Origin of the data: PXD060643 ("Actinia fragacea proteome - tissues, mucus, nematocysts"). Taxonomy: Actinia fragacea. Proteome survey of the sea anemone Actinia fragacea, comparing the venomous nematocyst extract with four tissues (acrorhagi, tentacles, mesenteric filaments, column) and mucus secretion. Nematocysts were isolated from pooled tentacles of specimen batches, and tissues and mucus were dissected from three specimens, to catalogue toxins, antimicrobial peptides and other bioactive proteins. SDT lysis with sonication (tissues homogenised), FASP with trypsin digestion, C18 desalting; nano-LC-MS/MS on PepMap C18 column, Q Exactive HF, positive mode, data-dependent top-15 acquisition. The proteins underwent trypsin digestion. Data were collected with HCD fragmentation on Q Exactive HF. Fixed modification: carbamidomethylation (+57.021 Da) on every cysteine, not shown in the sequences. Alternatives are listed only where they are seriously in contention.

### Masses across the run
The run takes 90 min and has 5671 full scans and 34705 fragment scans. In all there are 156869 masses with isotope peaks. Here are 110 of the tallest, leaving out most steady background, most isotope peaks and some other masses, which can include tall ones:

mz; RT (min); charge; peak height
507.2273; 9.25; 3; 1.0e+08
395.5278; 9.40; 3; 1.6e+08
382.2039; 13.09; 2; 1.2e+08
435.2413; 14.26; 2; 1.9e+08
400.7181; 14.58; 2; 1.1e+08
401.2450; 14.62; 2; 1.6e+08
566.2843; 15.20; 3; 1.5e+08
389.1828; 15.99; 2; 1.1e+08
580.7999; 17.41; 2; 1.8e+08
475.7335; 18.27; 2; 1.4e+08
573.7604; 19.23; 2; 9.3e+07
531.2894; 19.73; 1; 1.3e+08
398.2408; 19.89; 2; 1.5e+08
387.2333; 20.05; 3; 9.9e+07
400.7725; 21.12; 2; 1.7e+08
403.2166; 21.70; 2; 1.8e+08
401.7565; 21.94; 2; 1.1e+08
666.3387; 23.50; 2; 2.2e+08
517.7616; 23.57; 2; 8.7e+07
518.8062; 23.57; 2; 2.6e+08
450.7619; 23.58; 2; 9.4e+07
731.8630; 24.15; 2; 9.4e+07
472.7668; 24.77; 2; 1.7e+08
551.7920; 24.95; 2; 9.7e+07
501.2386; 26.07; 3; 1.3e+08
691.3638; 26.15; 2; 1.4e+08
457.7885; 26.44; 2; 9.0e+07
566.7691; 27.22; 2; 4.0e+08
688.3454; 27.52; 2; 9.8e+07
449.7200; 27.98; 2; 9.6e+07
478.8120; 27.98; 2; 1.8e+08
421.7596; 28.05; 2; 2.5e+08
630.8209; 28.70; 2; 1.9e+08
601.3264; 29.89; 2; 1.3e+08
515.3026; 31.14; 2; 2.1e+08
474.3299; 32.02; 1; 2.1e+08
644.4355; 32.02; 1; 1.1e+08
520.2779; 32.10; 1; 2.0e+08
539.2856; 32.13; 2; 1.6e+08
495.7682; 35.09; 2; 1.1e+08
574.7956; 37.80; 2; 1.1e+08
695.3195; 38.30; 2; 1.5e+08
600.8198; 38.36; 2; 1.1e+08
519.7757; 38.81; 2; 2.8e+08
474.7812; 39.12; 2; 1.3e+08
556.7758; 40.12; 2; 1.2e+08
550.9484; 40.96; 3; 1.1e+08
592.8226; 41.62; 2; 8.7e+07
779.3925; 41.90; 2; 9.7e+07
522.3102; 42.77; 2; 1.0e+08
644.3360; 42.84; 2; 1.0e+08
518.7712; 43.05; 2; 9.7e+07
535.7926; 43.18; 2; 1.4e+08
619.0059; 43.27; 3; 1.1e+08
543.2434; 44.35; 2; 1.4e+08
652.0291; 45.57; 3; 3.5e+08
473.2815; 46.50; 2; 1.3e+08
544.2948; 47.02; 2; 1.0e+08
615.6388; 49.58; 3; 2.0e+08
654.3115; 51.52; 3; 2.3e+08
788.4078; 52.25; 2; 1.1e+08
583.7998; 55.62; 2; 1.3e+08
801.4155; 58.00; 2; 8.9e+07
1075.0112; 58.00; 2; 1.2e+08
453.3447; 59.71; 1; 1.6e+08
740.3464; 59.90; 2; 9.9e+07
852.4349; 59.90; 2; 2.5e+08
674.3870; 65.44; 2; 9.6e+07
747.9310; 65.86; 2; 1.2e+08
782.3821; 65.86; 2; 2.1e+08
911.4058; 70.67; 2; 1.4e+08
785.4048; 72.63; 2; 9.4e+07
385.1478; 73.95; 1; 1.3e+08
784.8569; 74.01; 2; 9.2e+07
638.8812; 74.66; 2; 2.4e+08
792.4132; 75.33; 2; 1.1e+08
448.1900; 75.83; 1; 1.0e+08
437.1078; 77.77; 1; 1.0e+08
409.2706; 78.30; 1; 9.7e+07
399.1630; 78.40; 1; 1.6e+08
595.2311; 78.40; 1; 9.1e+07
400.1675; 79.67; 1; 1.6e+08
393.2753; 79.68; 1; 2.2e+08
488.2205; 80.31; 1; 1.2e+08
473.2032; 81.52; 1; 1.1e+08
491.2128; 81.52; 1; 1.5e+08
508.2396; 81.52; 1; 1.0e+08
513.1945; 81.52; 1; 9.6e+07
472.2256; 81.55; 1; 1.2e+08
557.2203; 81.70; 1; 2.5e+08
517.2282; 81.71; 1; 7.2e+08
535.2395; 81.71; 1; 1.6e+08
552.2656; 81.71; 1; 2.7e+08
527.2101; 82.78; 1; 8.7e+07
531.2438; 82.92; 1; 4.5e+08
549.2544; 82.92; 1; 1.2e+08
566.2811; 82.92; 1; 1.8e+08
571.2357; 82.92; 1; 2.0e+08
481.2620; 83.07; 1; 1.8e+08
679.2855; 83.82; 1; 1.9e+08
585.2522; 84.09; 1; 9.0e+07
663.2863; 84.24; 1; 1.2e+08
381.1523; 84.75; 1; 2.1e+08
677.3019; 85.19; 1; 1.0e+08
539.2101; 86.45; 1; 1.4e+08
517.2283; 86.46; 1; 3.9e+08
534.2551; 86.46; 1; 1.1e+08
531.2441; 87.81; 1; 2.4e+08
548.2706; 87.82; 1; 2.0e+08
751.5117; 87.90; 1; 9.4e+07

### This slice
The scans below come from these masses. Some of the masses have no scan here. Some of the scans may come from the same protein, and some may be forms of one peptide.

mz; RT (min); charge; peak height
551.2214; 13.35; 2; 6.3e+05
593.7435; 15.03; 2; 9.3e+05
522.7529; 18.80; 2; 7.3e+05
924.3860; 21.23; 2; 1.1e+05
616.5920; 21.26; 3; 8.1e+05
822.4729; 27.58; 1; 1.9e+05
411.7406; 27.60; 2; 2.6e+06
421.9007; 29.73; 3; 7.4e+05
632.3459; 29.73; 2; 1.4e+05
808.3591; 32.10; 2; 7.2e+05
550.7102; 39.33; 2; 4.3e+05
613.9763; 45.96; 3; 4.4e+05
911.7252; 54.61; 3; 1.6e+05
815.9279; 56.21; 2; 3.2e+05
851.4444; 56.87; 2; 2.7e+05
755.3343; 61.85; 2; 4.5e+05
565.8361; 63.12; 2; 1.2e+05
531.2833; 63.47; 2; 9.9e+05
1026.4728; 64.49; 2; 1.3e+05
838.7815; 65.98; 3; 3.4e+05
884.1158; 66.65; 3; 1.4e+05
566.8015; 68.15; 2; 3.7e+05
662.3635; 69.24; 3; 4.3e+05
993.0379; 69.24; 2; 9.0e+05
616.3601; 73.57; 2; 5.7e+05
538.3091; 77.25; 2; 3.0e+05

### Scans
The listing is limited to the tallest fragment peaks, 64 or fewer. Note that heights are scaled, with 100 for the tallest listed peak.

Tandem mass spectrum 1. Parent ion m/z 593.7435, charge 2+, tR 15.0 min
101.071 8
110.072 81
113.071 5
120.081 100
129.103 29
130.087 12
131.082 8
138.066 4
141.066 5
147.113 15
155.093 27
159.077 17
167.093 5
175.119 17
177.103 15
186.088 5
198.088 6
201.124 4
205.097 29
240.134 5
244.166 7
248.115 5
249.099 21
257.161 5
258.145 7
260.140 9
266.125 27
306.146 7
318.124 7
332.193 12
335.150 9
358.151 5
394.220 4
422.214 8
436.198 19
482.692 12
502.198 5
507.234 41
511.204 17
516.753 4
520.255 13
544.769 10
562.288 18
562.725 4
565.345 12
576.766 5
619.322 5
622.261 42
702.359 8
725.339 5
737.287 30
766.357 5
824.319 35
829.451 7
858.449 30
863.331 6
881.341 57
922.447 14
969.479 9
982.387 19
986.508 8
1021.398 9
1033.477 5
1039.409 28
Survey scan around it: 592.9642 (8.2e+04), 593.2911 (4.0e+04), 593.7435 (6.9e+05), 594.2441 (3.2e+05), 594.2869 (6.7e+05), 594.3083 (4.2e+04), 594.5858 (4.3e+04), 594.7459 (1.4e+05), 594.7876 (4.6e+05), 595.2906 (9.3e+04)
Assignment: FGTGSDDATCR
Estimated confidence: confident
Protein: Guanine nucleotide-binding protein subunit beta-1 (LOC116297525, A0A6P8I946, Actinia tenebrosa)
Identified fragments: 120.081 [imm(F)] | 131.082 [int. GT-CO] | 141.066 [int. GT-H2O] | 159.077 [int. GT] | 175.119 [y1] | 177.103 [a2] | 205.097 [b2] | 306.146 [b3] | 318.124 [y2-NH3] | 335.150 [y2] | 436.198 [y3] | 482.692 [y9-H2O^2] | 507.234 [y4] | 511.204 [y10-H2O^2] | 622.261 [y5] | 737.287 [y6] | 824.319 [y7] | 863.331 [y8-H2O] | 881.341 [y8] | 982.387 [y9] | 1021.398 [y10-H2O] | 1039.409 [y10]

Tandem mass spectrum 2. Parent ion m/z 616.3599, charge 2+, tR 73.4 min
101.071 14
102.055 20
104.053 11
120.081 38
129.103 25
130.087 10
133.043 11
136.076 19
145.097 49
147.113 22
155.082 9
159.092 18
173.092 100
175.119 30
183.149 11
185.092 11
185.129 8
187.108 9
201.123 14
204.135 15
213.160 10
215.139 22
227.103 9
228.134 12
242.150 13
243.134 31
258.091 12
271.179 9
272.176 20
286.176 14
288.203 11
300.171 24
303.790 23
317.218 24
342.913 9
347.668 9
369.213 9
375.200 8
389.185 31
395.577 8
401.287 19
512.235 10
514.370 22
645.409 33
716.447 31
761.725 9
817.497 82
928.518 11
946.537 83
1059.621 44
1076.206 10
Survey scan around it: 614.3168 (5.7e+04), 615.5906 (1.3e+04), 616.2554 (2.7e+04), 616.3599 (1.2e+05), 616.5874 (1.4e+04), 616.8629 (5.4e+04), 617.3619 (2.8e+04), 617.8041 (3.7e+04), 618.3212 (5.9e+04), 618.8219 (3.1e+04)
Assignment: TALETAMLLLR
Estimated confidence: confident
Protein: T-complex protein 1 subunit gamma (LOC116306122, A0A6P8IY04, Actinia tenebrosa)
Identified fragments: 102.055 [imm(E)] | 104.053 [imm(M)] | 145.097 [a2] | 155.082 [b2-H2O] | 173.092 [b2] | 175.119 [y1] | 185.129 [int. AL] | 215.139 [int. LE-CO] | 243.134 [int. LE] | 271.179 [y2-NH3] | 286.176 [b3] | 288.203 [y2] | 401.287 [y3] | 514.370 [y4] | 645.409 [y5] | 716.447 [y6] | 817.497 [y7] | 946.537 [y8] | 1059.621 [y9]

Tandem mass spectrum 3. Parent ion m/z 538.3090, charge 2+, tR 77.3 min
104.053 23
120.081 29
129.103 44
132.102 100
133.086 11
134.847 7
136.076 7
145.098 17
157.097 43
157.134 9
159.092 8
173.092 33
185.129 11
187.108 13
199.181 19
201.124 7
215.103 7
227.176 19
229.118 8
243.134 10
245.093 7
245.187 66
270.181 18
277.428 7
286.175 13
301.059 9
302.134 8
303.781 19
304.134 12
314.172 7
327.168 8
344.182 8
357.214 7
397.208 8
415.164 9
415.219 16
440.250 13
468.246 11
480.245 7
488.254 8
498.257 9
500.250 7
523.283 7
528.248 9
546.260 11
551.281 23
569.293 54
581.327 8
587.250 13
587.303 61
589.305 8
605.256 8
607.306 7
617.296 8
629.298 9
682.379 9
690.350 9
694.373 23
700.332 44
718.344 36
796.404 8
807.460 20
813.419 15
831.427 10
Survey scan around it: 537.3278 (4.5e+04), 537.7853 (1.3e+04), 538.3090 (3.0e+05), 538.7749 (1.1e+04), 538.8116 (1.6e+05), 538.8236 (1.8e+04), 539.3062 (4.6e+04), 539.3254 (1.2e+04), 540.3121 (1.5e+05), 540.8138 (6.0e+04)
Against scan 2, this peptide measures about 156.10 Da lighter. The peaks in common include scan 2's b2 and b3. Shifted by that mass: that scan's y2 to 132.102 (y1 here), y3 to 245.187 (y2 here).
Assignment: TALETAMLLL
Estimated confidence: confident
Protein: T-complex protein 1 subunit gamma (LOC116306122, A0A6P8IY04, Actinia tenebrosa)
Identified fragments: 104.053 [imm(M)] | 132.102 [y1] | 145.098 [a2] | 157.134 [int. AL-CO] | 173.092 [b2] | 185.129 [int. AL] | 227.176 [y2-H2O] | 243.134 [int. LE] | 245.187 [y2] | 286.175 [b3] | 302.134 [int. ETA] | 304.134 [int. TAM] | 314.172 [int. ALE] | 344.182 [int. LET] | 397.208 [b4-H2O] | 415.219 [b4] | 498.257 [b5-H2O] | 569.293 [b6-H2O] | 587.303 [b6] | 690.350 [a7] | 700.332 [b7-H2O] | 718.344 [b7] | 813.419 [b8-H2O] | 831.427 [b8]

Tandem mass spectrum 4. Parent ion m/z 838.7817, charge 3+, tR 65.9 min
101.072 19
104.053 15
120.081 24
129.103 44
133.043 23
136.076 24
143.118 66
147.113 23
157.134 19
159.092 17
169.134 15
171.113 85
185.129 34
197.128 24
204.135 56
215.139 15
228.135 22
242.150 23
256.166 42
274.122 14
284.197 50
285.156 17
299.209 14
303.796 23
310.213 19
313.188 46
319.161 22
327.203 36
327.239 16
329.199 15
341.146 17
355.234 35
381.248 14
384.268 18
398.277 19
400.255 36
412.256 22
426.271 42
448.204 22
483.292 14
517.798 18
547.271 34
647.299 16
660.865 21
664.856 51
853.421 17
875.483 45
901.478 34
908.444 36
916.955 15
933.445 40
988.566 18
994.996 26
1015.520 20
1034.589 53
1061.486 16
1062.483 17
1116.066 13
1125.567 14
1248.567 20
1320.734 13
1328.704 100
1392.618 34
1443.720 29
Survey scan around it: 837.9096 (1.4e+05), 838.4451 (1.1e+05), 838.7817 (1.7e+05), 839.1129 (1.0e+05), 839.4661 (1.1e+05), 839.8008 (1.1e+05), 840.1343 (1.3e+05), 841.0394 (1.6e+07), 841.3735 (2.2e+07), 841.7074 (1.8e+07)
Assignment: VALAAVGVQNFDPNEISLKVEDGK at M+1
Estimated confidence: confident
Protein: Protein lethal(2)essential for life-like (LOC116299494, A0A6P8I5Z7, Actinia tenebrosa)
Identified fragments: 101.072 [imm(Q)] | 120.081 [imm(F)] | 129.103 [y1-H2O] | 143.118 [a2] | 147.113 [y1] | 157.134 [int. AL-CO] | 171.113 [b2] | 185.129 [int. AL] | 204.135 [y2] | 228.135 [int. VQ] | 242.150 [int. AAV] | 256.166 [int. ALA] | 284.197 [b3] | 285.156 [int. GVQ] | 319.161 [y3] | 327.203 [int. ALAA] | 327.239 [a4] | 341.146 [int. PNE] | 355.234 [b4] | 398.277 [a5] | 426.271 [b5] | 448.204 [y4] | 547.271 [y5] | 664.856 [y12^2] | 875.483 [y8] | 908.444 [y16-NH3^2] | 916.955 [y16^2] | 988.566 [y9] | 994.996 [y18^2] | 1328.704 [y12] | 1443.720 [y13]

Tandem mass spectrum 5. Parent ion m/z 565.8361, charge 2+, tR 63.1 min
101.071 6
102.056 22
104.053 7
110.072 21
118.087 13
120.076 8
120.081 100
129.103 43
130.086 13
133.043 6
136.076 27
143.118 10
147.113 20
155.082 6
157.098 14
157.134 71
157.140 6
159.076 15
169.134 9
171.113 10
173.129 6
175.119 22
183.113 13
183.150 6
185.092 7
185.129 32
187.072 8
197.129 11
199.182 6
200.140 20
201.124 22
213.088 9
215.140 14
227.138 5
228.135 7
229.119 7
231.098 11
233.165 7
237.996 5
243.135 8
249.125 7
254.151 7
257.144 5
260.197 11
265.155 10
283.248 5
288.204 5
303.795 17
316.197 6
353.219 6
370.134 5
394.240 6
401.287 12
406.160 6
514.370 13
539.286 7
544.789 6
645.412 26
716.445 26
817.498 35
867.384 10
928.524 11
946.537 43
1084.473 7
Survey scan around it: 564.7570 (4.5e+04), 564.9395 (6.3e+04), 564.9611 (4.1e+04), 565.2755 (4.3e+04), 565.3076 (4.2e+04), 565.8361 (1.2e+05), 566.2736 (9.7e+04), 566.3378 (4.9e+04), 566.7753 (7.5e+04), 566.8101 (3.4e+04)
Compared with scan 2, this peptide measures about 101.05 Da lighter. Recurring here: that scan's y1, y2, y3, y4, y5, y6, y7 and y8. Shifted by that mass: that scan's b3 to 185.129 (b2 here).
Assignment: ALETAMLLLR
Estimated confidence: confident
Protein: T-complex protein 1 subunit gamma (LOC116306122, A0A6P8IY04, Actinia tenebrosa)
Identified fragments: 102.056 [imm(E)] | 104.053 [imm(M)] | 157.134 [a2] | 175.119 [y1] | 185.129 [b2] | 288.204 [y2] | 401.287 [y3] | 514.370 [y4] | 645.412 [y5] | 716.445 [y6] | 817.498 [y7] | 928.524 [y8-H2O] | 946.537 [y8]

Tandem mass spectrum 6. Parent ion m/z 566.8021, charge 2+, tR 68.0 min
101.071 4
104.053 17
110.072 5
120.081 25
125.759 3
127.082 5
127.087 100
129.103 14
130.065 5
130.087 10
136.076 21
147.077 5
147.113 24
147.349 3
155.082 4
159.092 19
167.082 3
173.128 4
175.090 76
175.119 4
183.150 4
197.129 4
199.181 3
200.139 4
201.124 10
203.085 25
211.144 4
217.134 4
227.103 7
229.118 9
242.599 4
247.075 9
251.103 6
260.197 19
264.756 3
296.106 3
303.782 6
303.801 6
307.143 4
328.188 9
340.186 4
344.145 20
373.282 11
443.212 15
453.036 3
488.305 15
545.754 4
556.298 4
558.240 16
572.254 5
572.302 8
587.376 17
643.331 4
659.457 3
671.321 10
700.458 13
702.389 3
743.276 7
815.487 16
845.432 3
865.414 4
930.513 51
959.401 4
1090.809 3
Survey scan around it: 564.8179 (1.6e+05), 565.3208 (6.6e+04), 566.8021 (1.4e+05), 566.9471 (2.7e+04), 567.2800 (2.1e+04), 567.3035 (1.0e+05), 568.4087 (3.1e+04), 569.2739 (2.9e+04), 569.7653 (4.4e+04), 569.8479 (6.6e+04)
Assignment: AMDDLVDILK
Estimated confidence: confident
Protein: T-complex protein 1 subunit gamma (LOC116306122, A0A6P8IY04, Actinia tenebrosa)
Identified fragments: 104.053 [imm(M)] | 129.103 [y1-H2O] | 130.087 [y1-NH3] | 147.113 [y1] | 175.090 [a2] | 203.085 [b2] | 260.197 [y2] | 328.188 [int. DLV] | 344.145 [int. DDL] | 373.282 [y3] | 443.212 [int. DDLV] | 488.305 [y4] | 587.376 [y5] | 700.458 [y6] | 815.487 [y7] | 930.513 [y8]

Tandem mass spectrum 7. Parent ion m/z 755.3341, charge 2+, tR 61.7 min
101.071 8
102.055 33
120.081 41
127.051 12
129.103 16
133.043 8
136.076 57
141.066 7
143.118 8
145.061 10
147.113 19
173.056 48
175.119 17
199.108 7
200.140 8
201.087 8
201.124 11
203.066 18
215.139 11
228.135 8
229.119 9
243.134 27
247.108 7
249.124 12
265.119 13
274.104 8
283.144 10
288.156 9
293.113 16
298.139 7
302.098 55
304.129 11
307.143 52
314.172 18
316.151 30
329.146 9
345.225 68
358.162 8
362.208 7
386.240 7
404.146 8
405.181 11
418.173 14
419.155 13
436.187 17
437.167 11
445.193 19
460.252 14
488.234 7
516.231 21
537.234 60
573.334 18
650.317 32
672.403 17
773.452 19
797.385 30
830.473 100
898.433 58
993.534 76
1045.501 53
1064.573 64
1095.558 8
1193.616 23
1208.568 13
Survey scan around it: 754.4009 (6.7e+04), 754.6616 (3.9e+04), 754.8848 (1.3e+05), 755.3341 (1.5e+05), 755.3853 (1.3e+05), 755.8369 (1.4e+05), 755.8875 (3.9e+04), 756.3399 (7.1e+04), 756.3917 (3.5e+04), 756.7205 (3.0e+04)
Assignment: GDEYFTFITECK
Estimated confidence: confident
Protein: T-complex protein 1 subunit gamma (LOC116306122, A0A6P8IY04, Actinia tenebrosa)
Identified fragments: 102.055 [imm(E)] | 120.081 [imm(F)] | 129.103 [y1-H2O] | 133.043 [imm(C(cam))] | 136.076 [imm(Y)] | 145.061 [a2] | 147.113 [y1] | 173.056 [b2] | 215.139 [int. IT] | 249.124 [int. FT] | 265.119 [int. EY-CO] | 274.104 [a3] | 293.113 [int. EY] | 302.098 [b3] | 307.143 [y2] | 362.208 [int. TFI] | 418.173 [y3-H2O] | 419.155 [y3-NH3] | 436.187 [y3] | 537.234 [y4] | 650.317 [y5] | 797.385 [y6] | 898.433 [y7] | 1045.501 [y8] | 1208.568 [y9]

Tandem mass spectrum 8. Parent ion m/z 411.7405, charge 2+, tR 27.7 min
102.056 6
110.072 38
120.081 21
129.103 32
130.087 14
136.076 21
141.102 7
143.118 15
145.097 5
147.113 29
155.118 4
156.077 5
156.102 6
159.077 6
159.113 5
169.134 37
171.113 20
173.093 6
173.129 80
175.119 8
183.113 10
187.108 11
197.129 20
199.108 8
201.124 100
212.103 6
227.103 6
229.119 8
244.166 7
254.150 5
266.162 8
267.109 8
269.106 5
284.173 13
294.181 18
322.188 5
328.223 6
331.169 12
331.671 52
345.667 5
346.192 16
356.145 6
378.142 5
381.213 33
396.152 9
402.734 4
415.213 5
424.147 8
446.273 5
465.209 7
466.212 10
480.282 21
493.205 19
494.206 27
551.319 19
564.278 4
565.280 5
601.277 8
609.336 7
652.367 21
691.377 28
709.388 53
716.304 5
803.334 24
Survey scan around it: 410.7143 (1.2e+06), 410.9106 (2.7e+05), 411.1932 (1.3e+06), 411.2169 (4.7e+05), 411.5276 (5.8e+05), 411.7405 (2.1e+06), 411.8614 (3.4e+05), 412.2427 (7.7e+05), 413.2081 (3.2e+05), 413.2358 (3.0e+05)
Assignment: LGTAVSFK
Estimated confidence: confident
Protein: Deleted in malignant brain tumors 1 protein-like (LOC116299620, A0A6P8IDD0, Actinia tenebrosa)
Identified fragments: 120.081 [imm(F)] | 129.103 [y1-H2O] | 130.087 [y1-NH3] | 143.118 [a2] | 147.113 [y1] | 171.113 [b2] | 244.166 [a3] | 254.150 [b3-H2O] | 294.181 [y2] | 346.192 [y7-H2O^2] | 381.213 [y3] | 402.734 [parent-H2O^2] | 480.282 [y4] | 551.319 [y5] | 652.367 [y6] | 691.377 [y7-H2O] | 709.388 [y7]

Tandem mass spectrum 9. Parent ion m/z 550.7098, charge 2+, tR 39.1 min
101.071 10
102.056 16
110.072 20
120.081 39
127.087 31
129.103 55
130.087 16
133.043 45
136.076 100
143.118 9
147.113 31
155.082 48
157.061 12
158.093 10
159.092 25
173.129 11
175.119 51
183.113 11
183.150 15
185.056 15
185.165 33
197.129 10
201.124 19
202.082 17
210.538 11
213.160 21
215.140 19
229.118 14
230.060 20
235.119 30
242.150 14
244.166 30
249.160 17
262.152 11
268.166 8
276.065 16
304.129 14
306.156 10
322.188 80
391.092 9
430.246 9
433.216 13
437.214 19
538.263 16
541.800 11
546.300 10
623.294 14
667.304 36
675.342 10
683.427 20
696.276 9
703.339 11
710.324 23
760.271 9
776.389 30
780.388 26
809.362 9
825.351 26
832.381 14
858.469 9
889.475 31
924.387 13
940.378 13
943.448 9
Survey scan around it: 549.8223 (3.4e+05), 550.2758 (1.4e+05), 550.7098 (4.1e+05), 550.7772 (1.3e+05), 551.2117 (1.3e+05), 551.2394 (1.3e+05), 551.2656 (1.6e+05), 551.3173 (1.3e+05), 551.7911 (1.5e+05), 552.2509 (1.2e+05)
Assignment: CDDSWDFR
Estimated confidence: confident
Protein: Deleted in malignant brain tumors 1 protein-like (LOC116299620, A0A6P8IDD0, Actinia tenebrosa)
Identified fragments: 120.081 [imm(F)] | 133.043 [a1] | 158.093 [y1-NH3] | 159.092 [imm(W)] | 175.119 [y1] | 276.065 [b2] | 322.188 [y2] | 391.092 [b3] | 437.214 [y3] | 623.294 [y4] | 710.324 [y5] | 825.351 [y6] | 940.378 [y7]

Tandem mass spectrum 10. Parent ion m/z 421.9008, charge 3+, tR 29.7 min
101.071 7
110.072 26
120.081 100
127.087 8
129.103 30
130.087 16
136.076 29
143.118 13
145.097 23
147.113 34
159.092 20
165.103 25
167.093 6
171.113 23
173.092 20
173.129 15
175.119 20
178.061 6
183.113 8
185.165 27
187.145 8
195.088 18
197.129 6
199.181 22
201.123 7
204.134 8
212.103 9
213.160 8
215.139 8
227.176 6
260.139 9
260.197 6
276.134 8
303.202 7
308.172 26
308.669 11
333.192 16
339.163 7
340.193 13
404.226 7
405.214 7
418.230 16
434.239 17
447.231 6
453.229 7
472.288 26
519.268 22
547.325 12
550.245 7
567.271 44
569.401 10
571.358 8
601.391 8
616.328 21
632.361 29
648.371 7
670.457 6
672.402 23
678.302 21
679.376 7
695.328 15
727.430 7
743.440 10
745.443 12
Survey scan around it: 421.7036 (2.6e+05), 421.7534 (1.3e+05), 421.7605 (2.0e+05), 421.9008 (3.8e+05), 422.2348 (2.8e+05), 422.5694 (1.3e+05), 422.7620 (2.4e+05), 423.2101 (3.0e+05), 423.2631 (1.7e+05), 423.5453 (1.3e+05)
Assignment: LGHPNPTITWK
Estimated confidence: confident
Protein: Deleted in malignant brain tumors 1 protein-like (LOC116299620, A0A6P8IDD0, Actinia tenebrosa)
Identified fragments: 110.072 [imm(H)] | 129.103 [y1-H2O] | 130.087 [y1-NH3] | 143.118 [a2] | 147.113 [y1] | 159.092 [imm(W)] | 171.113 [b2] | 260.139 [b5^2] | 308.172 [b3] | 333.192 [y2] | 434.239 [y3] | 519.268 [b5] | 547.325 [y4] | 648.371 [y5]

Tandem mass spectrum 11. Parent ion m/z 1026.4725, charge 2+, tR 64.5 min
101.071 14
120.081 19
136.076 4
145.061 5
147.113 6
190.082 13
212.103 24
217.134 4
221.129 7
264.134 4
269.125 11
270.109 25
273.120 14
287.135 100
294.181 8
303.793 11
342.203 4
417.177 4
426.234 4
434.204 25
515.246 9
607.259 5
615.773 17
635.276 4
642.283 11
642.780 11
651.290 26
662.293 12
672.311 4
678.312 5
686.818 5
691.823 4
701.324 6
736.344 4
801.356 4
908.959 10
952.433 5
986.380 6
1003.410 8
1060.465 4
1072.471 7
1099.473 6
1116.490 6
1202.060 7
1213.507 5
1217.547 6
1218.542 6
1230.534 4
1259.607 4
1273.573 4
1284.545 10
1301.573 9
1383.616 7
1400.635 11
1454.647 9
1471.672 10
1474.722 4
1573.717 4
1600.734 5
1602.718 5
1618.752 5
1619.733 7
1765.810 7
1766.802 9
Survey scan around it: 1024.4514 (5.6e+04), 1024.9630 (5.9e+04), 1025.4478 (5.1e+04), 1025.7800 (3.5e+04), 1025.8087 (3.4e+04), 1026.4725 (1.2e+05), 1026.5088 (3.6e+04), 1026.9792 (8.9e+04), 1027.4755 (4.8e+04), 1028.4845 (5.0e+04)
Assignment: QTFTGHESDINAVAFFPNG
Estimated confidence: confident
Protein: Guanine nucleotide-binding protein subunit beta-1 (LOC116297525, A0A6P8I946, Actinia tenebrosa)
Identified fragments: 101.071 [a1] | 120.081 [imm(F)] | 190.082 [y2] | 212.103 [b2-H2O] | 269.125 [y3-H2O] | 270.109 [y3-NH3] | 287.135 [y3] | 417.177 [y4-NH3] | 434.204 [y4] | 607.259 [b11-NH3^2] | 615.773 [b11^2] | 635.276 [y6-NH3] | 642.283 [b12-H2O^2] | 642.780 [b12-NH3^2] | 651.290 [b12^2] | 672.311 [b6] | 691.823 [b13-H2O^2] | 736.344 [b14^2] | 801.356 [b7] | 986.380 [b9-NH3] | 1003.410 [b9] | 1099.473 [b10-NH3] | 1116.490 [b10] | 1213.507 [b11-NH3] | 1230.534 [b11] | 1273.573 [a12] | 1284.545 [b12-NH3] | 1301.573 [b12] | 1383.616 [b13-NH3] | 1400.635 [b13] | 1454.647 [b14-NH3] | 1471.672 [b14] | 1600.734 [b15-H2O] | 1618.752 [b15] | 1765.810 [b16] | 1766.802 [b16+i]

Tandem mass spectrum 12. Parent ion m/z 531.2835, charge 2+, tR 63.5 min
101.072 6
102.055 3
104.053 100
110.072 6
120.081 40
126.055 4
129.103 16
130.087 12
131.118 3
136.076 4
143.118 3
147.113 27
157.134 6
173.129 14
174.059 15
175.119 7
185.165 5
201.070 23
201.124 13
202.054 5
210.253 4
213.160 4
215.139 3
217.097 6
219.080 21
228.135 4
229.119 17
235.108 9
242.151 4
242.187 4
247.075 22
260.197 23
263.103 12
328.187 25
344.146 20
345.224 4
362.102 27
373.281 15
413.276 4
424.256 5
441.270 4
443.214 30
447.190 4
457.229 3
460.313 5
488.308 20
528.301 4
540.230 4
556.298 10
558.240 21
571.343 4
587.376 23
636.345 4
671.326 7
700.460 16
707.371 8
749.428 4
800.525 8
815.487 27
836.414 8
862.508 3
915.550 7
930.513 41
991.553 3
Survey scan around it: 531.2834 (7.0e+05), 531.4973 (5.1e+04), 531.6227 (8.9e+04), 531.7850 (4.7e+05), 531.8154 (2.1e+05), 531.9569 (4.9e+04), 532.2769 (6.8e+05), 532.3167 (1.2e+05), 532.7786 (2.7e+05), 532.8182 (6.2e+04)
Compared with scan 6, this peptide measures about 71.04 Da lighter. Recurring here: scan 6's y1, y2, y3, y4, y5, y6, y7 and y8.
Assignment: MDDLVDILK
Estimated confidence: confident
Protein: T-complex protein 1 subunit gamma (LOC116306122, A0A6P8IY04, Actinia tenebrosa)
Identified fragments: 104.053 [imm(M)] | 129.103 [y1-H2O] | 130.087 [y1-NH3] | 147.113 [y1] | 185.165 [int. LV-CO] | 201.124 [int. DL-CO] | 213.160 [int. LV] | 219.080 [a2] | 229.119 [int. DL] | 242.187 [y2-H2O] | 247.075 [b2] | 260.197 [y2] | 328.187 [int. DLV] | 344.146 [int. DDL] | 362.102 [b3] | 373.281 [y3] | 441.270 [int. LVDI] | 443.214 [int. DDLV] | 488.308 [y4] | 587.376 [y5] | 700.460 [y6] | 815.487 [y7] | 930.513 [y8]

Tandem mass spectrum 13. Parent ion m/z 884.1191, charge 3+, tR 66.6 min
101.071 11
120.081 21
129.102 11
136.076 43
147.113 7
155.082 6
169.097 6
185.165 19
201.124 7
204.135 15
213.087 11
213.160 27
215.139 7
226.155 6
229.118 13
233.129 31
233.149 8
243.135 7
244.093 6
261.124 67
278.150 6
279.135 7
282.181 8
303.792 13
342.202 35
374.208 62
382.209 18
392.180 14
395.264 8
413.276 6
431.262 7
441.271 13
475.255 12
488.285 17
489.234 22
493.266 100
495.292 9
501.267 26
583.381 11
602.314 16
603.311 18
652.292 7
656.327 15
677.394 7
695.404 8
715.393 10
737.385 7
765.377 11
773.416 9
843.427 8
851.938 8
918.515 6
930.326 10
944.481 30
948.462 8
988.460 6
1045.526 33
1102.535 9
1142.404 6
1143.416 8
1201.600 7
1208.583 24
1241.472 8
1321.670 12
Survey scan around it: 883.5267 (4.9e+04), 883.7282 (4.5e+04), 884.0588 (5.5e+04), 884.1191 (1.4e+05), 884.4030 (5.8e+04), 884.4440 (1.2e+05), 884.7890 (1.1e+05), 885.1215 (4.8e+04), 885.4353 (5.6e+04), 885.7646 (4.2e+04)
Assignment: VLEVYTDQPGVQLYTGNGLDGNIGK
Estimated confidence: confident
Protein: Aldose 1-epimerase (LOC116296960, A0A6P8I8F7, Actinia tenebrosa)
Identified fragments: 101.071 [imm(Q)] | 129.102 [y1-H2O] | 136.076 [imm(Y)] | 147.113 [y1] | 185.165 [a2] | 204.135 [y2] | 213.160 [b2] | 342.202 [b3] | 382.209 [int. QPGV] | 392.180 [int. EVY] | 413.276 [a4] | 431.262 [y4] | 441.271 [b4] | 488.285 [y5] | 495.292 [int. PGVQL] | 603.311 [y6] | 773.416 [y8] | 843.427 [y17-NH3^2] | 851.938 [y17^2] | 944.481 [y10] | 948.462 [b8] | 1045.526 [b9] | 1102.535 [b10] | 1201.600 [b11] | 1208.583 [y12] | 1321.670 [y13]

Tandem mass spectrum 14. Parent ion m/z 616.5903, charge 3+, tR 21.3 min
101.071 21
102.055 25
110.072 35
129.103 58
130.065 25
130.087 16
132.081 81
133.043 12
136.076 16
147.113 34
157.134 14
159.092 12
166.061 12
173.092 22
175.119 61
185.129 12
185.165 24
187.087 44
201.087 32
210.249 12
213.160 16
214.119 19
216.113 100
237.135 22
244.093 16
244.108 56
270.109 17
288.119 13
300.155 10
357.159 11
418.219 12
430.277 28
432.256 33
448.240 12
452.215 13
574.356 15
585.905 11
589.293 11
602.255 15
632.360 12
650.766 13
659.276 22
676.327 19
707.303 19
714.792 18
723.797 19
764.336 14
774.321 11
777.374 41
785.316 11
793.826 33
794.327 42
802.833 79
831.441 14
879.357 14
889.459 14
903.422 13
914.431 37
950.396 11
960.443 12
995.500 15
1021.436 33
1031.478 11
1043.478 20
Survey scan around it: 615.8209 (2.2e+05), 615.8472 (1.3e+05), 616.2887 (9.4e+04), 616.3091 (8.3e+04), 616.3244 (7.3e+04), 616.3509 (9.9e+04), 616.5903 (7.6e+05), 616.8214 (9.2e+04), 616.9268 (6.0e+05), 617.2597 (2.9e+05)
Assignment: GWGTENCEHTEDASVR
Estimated confidence: probable
Protein: Deleted in malignant brain tumors 1 protein-like (LOC116299620, A0A6P8IDD0, Actinia tenebrosa)
Identified fragments: 102.055 [imm(E)] | 110.072 [imm(H)] | 133.043 [imm(C(cam))] | 159.092 [imm(W)] | 175.119 [y1] | 216.113 [a2] | 244.093 [int. EN] | 244.108 [b2] | 270.109 [int. GTE-H2O] | 288.119 [int. GTE] | 432.256 [y4] | 602.255 [y10^2] | 650.766 [y11-NH3^2] | 659.276 [y11^2] | 676.327 [y6] | 714.792 [y12-H2O^2] | 723.797 [y12^2] | 774.321 [y13^2] | 777.374 [y7] | 793.826 [y14-H2O^2] | 794.327 [y14-NH3^2] | 802.833 [y14^2] | 914.431 [y8] | 1043.478 [y9]

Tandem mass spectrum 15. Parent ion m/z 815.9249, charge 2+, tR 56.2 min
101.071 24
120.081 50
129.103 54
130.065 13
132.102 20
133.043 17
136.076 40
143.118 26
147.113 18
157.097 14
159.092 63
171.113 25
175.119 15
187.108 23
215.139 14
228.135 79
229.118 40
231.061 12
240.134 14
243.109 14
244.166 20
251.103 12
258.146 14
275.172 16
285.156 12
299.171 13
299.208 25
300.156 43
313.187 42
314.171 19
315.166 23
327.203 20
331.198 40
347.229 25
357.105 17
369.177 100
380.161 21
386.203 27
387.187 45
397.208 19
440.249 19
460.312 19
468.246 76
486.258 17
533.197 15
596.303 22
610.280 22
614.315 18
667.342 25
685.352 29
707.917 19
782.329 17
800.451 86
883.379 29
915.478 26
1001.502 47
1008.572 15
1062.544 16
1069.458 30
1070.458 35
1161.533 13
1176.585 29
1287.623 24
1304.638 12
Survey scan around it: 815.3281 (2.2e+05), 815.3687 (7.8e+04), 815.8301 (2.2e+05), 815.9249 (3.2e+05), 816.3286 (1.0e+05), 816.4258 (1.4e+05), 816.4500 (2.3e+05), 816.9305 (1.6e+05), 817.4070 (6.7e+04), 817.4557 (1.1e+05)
Assignment: AVGVQNFDPNEISLK
Estimated confidence: confident
Protein: Protein lethal(2)essential for life-like (LOC116299494, A0A6P8I5Z7, Actinia tenebrosa)
Identified fragments: 101.071 [imm(Q)] | 120.081 [imm(F)] | 129.103 [y1-H2O] | 143.118 [a2] | 147.113 [y1] | 171.113 [b2] | 228.135 [b3] | 285.156 [int. GVQ] | 299.208 [a4] | 327.203 [b4] | 347.229 [y3] | 460.312 [y4] | 800.451 [y7] | 915.478 [y8] | 1062.544 [y9] | 1176.585 [y10] | 1287.623 [y11-NH3] | 1304.638 [y11]

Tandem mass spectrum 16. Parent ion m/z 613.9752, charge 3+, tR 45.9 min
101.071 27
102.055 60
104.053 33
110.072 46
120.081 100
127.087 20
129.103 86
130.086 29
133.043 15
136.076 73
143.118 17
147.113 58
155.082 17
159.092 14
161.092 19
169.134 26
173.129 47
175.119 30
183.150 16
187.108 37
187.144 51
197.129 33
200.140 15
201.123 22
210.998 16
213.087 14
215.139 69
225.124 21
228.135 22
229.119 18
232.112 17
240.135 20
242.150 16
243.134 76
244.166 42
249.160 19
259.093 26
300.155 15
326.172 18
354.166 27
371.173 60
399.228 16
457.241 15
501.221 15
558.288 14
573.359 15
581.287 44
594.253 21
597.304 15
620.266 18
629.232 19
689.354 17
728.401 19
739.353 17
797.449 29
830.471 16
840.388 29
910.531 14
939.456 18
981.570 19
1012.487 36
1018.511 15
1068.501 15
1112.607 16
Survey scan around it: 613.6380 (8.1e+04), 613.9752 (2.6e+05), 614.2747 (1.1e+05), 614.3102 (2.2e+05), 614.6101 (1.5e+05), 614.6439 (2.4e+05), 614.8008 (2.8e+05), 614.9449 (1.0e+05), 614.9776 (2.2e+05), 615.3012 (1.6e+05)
Assignment: VPGGGACEMALAH[Oxidation]ALIEK
Estimated confidence: possible
Protein: T-complex protein 1 subunit gamma (LOC116306122, A0A6P8IY04, Actinia tenebrosa), if the peptide is right
Identified fragments: 102.055 [imm(E)] | 104.053 [imm(M)] | 110.072 [imm(H)] | 129.103 [y1-H2O] | 130.086 [y1-NH3] | 133.043 [imm(C(cam))] | 147.113 [y1] | 169.134 [a2] | 197.129 [b2] | 399.228 [y7^2] | 573.359 [y5] | 797.449 [y7] | 910.531 [y8] | 981.570 [y9] | 1112.607 [y10]

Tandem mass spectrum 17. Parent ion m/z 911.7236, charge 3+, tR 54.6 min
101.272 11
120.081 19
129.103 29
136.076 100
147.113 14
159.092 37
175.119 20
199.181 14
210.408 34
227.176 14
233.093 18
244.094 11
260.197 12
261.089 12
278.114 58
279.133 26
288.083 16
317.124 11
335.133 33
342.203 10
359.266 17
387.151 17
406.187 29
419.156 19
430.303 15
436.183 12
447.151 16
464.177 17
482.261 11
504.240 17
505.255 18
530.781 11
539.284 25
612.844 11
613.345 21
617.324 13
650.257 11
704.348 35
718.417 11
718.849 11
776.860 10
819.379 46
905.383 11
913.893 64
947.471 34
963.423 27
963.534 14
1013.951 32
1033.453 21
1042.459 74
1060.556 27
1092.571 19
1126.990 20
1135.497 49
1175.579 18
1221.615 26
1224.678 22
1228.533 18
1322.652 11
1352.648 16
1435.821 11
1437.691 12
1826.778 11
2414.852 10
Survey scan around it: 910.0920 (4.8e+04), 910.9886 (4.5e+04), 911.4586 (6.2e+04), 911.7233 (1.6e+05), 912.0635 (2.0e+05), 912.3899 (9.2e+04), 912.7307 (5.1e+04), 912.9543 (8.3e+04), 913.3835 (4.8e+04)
Assignment: YNGEWGTVCDDNFDIKDAQVACR
Estimated confidence: probable
Protein: Deleted in malignant brain tumors 1 protein-like (LOC116299620, A0A6P8IDD0, Actinia tenebrosa)
Identified fragments: 120.081 [imm(F)] | 136.076 [imm(Y)] | 159.092 [imm(W)] | 175.119 [y1] | 261.089 [b2-NH3] | 278.114 [b2] | 317.124 [b3-H2O] | 335.133 [b3] | 406.187 [y3] | 436.183 [a4] | 447.151 [b4-NH3] | 464.177 [b4] | 505.255 [y4] | 530.781 [y9^2] | 650.257 [b5] | 704.348 [y6] | 718.849 [y12^2] | 819.379 [y7] | 905.383 [y15-NH3^2] | 913.893 [y15^2] | 947.471 [y8] | 963.423 [y16^2] | 1013.951 [y17^2] | 1033.453 [y18-H2O^2] | 1042.459 [y18^2] | 1060.556 [y9] | 1126.990 [y19-NH3^2] | 1135.497 [y19^2] | 1175.579 [y10] | 1228.533 [y21^2] | 1322.652 [y11] | 1826.778 [y15]

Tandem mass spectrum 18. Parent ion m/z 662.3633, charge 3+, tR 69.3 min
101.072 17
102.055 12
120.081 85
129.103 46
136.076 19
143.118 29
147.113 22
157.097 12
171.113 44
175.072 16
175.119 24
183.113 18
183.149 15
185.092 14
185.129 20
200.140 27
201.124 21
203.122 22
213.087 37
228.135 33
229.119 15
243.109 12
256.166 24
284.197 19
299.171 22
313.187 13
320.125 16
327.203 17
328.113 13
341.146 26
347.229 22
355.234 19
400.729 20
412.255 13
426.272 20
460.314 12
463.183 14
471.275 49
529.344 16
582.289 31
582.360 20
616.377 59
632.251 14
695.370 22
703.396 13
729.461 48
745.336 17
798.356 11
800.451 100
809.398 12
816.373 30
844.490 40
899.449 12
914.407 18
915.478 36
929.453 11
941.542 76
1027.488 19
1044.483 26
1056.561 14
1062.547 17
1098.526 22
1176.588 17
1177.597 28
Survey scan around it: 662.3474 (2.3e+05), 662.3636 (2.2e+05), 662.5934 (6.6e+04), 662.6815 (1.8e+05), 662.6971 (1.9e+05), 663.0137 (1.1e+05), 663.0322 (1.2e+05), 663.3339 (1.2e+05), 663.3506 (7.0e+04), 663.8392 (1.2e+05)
Compared with scan 15, the neutral mass is about 354.23 Da heavier. Shared peaks include scan 15's y1, y3, y4, y7, y8, y9 and y10. Moved by the same mass: that scan's b3 to 582.360 (b7 here).
Assignment: VALAAVGVQNFDPNEISLK
Estimated confidence: confident
Protein: Protein lethal(2)essential for life-like (LOC116299494, A0A6P8I5Z7, Actinia tenebrosa)
Identified fragments: 101.072 [imm(Q)] | 102.055 [imm(E)] | 120.081 [imm(F)] | 129.103 [y1-H2O] | 143.118 [a2] | 147.113 [y1] | 171.113 [b2] | 228.135 [int. AVG] | 256.166 [int. ALA] | 284.197 [b3] | 299.171 [int. AAVG] | 327.203 [int. ALAA] | 341.146 [int. PNE] | 347.229 [y3] | 355.234 [b4] | 400.729 [y7^2] | 426.272 [b5] | 460.314 [y4] | 582.360 [b7] | 703.396 [y6] | 800.451 [y7] | 915.478 [y8] | 1062.547 [y9] | 1176.588 [y10]

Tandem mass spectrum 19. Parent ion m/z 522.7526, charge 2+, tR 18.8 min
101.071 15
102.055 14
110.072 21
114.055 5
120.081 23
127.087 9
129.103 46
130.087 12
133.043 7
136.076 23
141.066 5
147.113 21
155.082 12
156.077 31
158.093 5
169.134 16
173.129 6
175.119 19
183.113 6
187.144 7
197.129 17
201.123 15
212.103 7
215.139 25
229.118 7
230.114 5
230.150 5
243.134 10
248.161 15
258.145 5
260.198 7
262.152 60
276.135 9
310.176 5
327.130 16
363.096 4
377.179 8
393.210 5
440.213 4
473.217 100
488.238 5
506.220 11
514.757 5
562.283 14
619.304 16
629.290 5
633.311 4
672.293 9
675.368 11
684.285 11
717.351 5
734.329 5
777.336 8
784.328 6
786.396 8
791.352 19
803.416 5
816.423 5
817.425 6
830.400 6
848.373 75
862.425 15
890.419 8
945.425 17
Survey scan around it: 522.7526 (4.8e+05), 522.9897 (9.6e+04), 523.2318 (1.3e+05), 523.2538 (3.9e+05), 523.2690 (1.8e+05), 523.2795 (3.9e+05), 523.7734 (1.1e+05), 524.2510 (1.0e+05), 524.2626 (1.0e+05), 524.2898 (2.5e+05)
Assignment: VPGGDIEDSR
Estimated confidence: confident
Protein: T-complex protein 1 subunit gamma (LOC116306122, A0A6P8IY04, Actinia tenebrosa)
Identified fragments: 102.055 [imm(E)] | 127.087 [int. PG-CO] | 155.082 [int. PG] | 158.093 [y1-NH3] | 169.134 [a2] | 175.119 [y1] | 197.129 [b2] | 201.123 [int. DI-CO] | 212.103 [int. PGG] | 215.139 [int. IE-CO] | 229.118 [int. DI] | 243.134 [int. IE] | 262.152 [y2] | 327.130 [int. PGGD] | 377.179 [y3] | 440.213 [int. PGGDI] | 473.217 [y9^2] | 506.220 [y4] | 619.304 [y5] | 734.329 [y6] | 791.352 [y7] | 848.373 [y8] | 945.425 [y9]

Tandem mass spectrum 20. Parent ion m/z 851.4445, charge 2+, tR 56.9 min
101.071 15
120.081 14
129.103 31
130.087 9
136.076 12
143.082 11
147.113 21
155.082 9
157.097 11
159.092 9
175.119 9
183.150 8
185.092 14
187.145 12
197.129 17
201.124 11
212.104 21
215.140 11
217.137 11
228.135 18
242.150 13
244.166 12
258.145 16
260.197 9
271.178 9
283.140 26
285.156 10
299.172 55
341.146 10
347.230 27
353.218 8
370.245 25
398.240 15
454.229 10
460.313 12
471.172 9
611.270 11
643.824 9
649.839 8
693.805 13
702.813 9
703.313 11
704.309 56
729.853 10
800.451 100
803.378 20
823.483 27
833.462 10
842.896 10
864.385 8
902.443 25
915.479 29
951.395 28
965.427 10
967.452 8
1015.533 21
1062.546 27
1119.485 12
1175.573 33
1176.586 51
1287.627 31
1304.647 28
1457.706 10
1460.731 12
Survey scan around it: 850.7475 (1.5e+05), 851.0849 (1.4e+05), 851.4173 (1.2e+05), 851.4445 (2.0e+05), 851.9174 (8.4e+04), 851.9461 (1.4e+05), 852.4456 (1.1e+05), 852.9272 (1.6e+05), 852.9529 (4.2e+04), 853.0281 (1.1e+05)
Relative to scan 15, the neutral mass is about 71.04 Da heavier. The peaks in common include scan 15's y1, y3, y4, y7, y8, y9, y10 and y11. Shifted by that mass: that scan's b2 to 242.150 (b3 here), b3 to 299.172 (b4 here), b4 to 398.240 (b5 here).
Assignment: AAVGVQNFDPNEISLK
Estimated confidence: confident
Protein: Protein lethal(2)essential for life-like (LOC116299494, A0A6P8I5Z7, Actinia tenebrosa)
Identified fragments: 101.071 [imm(Q)] | 120.081 [imm(F)] | 129.103 [y1-H2O] | 130.087 [y1-NH3] | 143.082 [b2] | 147.113 [y1] | 157.097 [int. VG] | 201.124 [int. IS] | 212.104 [int. PN] | 228.135 [int. VQ] | 242.150 [b3] | 260.197 [y2] | 271.178 [a4] | 285.156 [int. GVQ] | 299.172 [b4] | 341.146 [int. PNE] | 347.230 [y3] | 370.245 [a5] | 398.240 [b5] | 454.229 [int. PNEI] | 460.313 [y4] | 643.824 [y11-H2O^2] | 800.451 [y7] | 902.443 [b9] | 915.479 [y8] | 1062.546 [y9] | 1176.586 [y10] | 1287.627 [y11-NH3] | 1304.647 [y11] | 1460.731 [y13]

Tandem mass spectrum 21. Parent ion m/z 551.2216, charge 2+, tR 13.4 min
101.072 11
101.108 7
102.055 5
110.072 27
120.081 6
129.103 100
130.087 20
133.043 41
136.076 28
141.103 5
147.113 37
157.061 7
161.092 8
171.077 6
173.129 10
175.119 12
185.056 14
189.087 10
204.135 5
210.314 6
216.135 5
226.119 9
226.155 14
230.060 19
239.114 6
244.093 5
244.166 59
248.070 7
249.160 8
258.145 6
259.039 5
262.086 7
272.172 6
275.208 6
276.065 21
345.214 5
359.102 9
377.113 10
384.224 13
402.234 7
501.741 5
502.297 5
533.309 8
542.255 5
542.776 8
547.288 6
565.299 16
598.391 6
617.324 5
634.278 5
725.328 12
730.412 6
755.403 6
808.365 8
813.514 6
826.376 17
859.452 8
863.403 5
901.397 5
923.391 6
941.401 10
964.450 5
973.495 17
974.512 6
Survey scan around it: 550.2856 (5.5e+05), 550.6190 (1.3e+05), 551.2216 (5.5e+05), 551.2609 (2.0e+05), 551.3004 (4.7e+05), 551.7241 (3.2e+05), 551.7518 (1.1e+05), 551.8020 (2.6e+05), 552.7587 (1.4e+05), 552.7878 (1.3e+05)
Assignment: CDTCYGTPK
Estimated confidence: confident
Protein: Deleted in malignant brain tumors 1 protein-like (LOC116299620, A0A6P8IDD0, Actinia tenebrosa)
Identified fragments: 101.108 [imm(K)] | 129.103 [y1-H2O] | 130.087 [y1-NH3] | 133.043 [a1] | 136.076 [imm(Y)] | 147.113 [y1] | 226.155 [y2-H2O] | 244.166 [y2] | 248.070 [a2] | 262.086 [int. TC] | 276.065 [b2] | 345.214 [y3] | 359.102 [b3-H2O] | 377.113 [b3] | 384.224 [y4-H2O] | 402.234 [y4] | 547.288 [y5-H2O] | 565.299 [y5] | 725.328 [y6] | 808.365 [y7-H2O] | 826.376 [y7] | 923.391 [y8-H2O] | 941.401 [y8]

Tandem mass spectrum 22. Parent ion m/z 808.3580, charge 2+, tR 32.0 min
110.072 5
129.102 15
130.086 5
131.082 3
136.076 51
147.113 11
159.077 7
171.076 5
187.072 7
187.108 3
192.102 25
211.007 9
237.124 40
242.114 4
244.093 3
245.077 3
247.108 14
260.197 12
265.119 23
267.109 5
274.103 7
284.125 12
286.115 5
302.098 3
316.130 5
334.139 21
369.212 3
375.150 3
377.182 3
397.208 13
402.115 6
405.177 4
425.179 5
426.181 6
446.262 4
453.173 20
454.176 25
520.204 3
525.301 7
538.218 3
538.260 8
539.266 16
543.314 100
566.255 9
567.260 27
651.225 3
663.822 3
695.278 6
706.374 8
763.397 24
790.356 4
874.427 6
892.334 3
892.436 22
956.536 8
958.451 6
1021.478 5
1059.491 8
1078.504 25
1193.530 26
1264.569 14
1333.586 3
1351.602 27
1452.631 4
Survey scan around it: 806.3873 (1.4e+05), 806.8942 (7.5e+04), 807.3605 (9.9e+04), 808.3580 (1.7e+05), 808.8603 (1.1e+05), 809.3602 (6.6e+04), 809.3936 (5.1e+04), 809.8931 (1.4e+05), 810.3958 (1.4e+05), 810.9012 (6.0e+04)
Assignment: YTSADGEEGYPGELK
Estimated confidence: confident
Protein: Aldose 1-epimerase (LOC116296960, A0A6P8I8F7, Actinia tenebrosa)
Identified fragments: 129.102 [y1-H2O] | 130.086 [y1-NH3] | 131.082 [int. SA-CO] | 136.076 [imm(Y)] | 147.113 [y1] | 159.077 [int. SA] | 187.072 [int. AD] | 237.124 [a2] | 244.093 [int. ADG] | 247.108 [b2-H2O] | 260.197 [y2] | 265.119 [b2] | 274.103 [int. SAD] | 284.125 [int. PGE] | 302.098 [int. DGE] | 334.139 [b3-H2O] | 375.150 [int. TSAD] | 397.208 [int. PGEL] | 405.177 [b4-H2O] | 446.262 [y4] | 520.204 [b5-H2O] | 525.301 [y5-H2O] | 538.218 [b5] | 543.314 [y5] | 706.374 [y6] | 763.397 [y7] | 874.427 [y8-H2O] | 892.334 [b9-H2O] | 892.436 [y8] | 1021.478 [y9] | 1078.504 [y10] | 1193.530 [y11] | 1264.569 [y12] | 1333.586 [y13-H2O] | 1351.602 [y13]

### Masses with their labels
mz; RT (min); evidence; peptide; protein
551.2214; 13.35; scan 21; CDTCYGTPK; Deleted in malignant brain tumors 1 protein-like (A0A6P8IDD0)
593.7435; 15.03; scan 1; FGTGSDDATCR; Guanine nucleotide-binding protein subunit beta-1 (A0A6P8I946)
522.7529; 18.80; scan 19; VPGGDIEDSR; T-complex protein 1 subunit gamma (A0A6P8IY04)
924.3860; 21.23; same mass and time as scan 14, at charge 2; GWGTENCEHTEDASVR; Deleted in malignant brain tumors 1 protein-like (A0A6P8IDD0)
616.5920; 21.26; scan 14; GWGTENCEHTEDASVR; Deleted in malignant brain tumors 1 protein-like (A0A6P8IDD0)
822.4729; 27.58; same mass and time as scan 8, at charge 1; LGTAVSFK; Deleted in malignant brain tumors 1 protein-like (A0A6P8IDD0)
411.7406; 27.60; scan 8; LGTAVSFK; Deleted in malignant brain tumors 1 protein-like (A0A6P8IDD0)
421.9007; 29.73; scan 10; LGHPNPTITWK; Deleted in malignant brain tumors 1 protein-like (A0A6P8IDD0)
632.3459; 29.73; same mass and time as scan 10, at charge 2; LGHPNPTITWK; Deleted in malignant brain tumors 1 protein-like (A0A6P8IDD0)
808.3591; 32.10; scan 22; YTSADGEEGYPGELK; Aldose 1-epimerase (A0A6P8I8F7)
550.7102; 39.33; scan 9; CDDSWDFR; Deleted in malignant brain tumors 1 protein-like (A0A6P8IDD0)
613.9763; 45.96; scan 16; VPGGGACEMALAH[Oxidation]ALIEK (uncertain); T-complex protein 1 subunit gamma (A0A6P8IY04), if the peptide is right
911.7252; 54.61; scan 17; YNGEWGTVCDDNFDIKDAQVACR; Deleted in malignant brain tumors 1 protein-like (A0A6P8IDD0)
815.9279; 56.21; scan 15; AVGVQNFDPNEISLK; Protein lethal(2)essential for life-like (A0A6P8I5Z7)
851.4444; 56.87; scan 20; AAVGVQNFDPNEISLK; Protein lethal(2)essential for life-like (A0A6P8I5Z7)
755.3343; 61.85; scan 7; GDEYFTFITECK; T-complex protein 1 subunit gamma (A0A6P8IY04)
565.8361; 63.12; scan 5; ALETAMLLLR; T-complex protein 1 subunit gamma (A0A6P8IY04)
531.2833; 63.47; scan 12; MDDLVDILK; T-complex protein 1 subunit gamma (A0A6P8IY04)
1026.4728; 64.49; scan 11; QTFTGHESDINAVAFFPNG; Guanine nucleotide-binding protein subunit beta-1 (A0A6P8I946)
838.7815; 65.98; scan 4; VALAAVGVQNFDPNEISLKVEDGK at M+1; Protein lethal(2)essential for life-like (A0A6P8I5Z7)
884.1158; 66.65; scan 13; VLEVYTDQPGVQLYTGNGLDGNIGK; Aldose 1-epimerase (A0A6P8I8F7)
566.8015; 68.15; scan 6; AMDDLVDILK; T-complex protein 1 subunit gamma (A0A6P8IY04)
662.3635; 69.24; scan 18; VALAAVGVQNFDPNEISLK; Protein lethal(2)essential for life-like (A0A6P8I5Z7)
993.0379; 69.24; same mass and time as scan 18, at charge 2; VALAAVGVQNFDPNEISLK; Protein lethal(2)essential for life-like (A0A6P8I5Z7)
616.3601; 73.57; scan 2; TALETAMLLLR; T-complex protein 1 subunit gamma (A0A6P8IY04)
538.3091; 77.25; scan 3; TALETAMLLL; T-complex protein 1 subunit gamma (A0A6P8IY04)

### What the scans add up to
- Scans 1 and 11: 2 peptides of Guanine nucleotide-binding protein subunit beta-1 (LOC116297525, A0A6P8I946, Actinia tenebrosa). These scans cover residues 220-238 and 241-251 of its 340 residues.
- Scans 2, 3, 5, 6, 7, 12 and 19: 7 peptides of T-complex protein 1 subunit gamma (LOC116306122, A0A6P8IY04, Actinia tenebrosa). These scans cover residues 125-134, 201-210, 353-364 and 505-515 of its 541 residues. Scan 16 may belong here too.
- Scans 4, 15, 18 and 20: 4 peptides of Protein lethal(2)essential for life-like (LOC116299494, A0A6P8I5Z7, Actinia tenebrosa). These scans cover residues 35-58 of its 220 residues.
- Scans 8, 9, 10, 14, 17 and 21: 6 peptides of Deleted in malignant brain tumors 1 protein-like (LOC116299620, A0A6P8IDD0, Actinia tenebrosa). These scans cover residues 380-387, 830-838, 953-968, 1112-1134, 1138-1145 and 1797-1807 of its 1963 residues.
- Scans 13 and 22: 2 peptides of Aldose 1-epimerase (LOC116296960, A0A6P8I8F7, Actinia tenebrosa). These scans cover residues 131-145 and 270-294 of its 344 residues.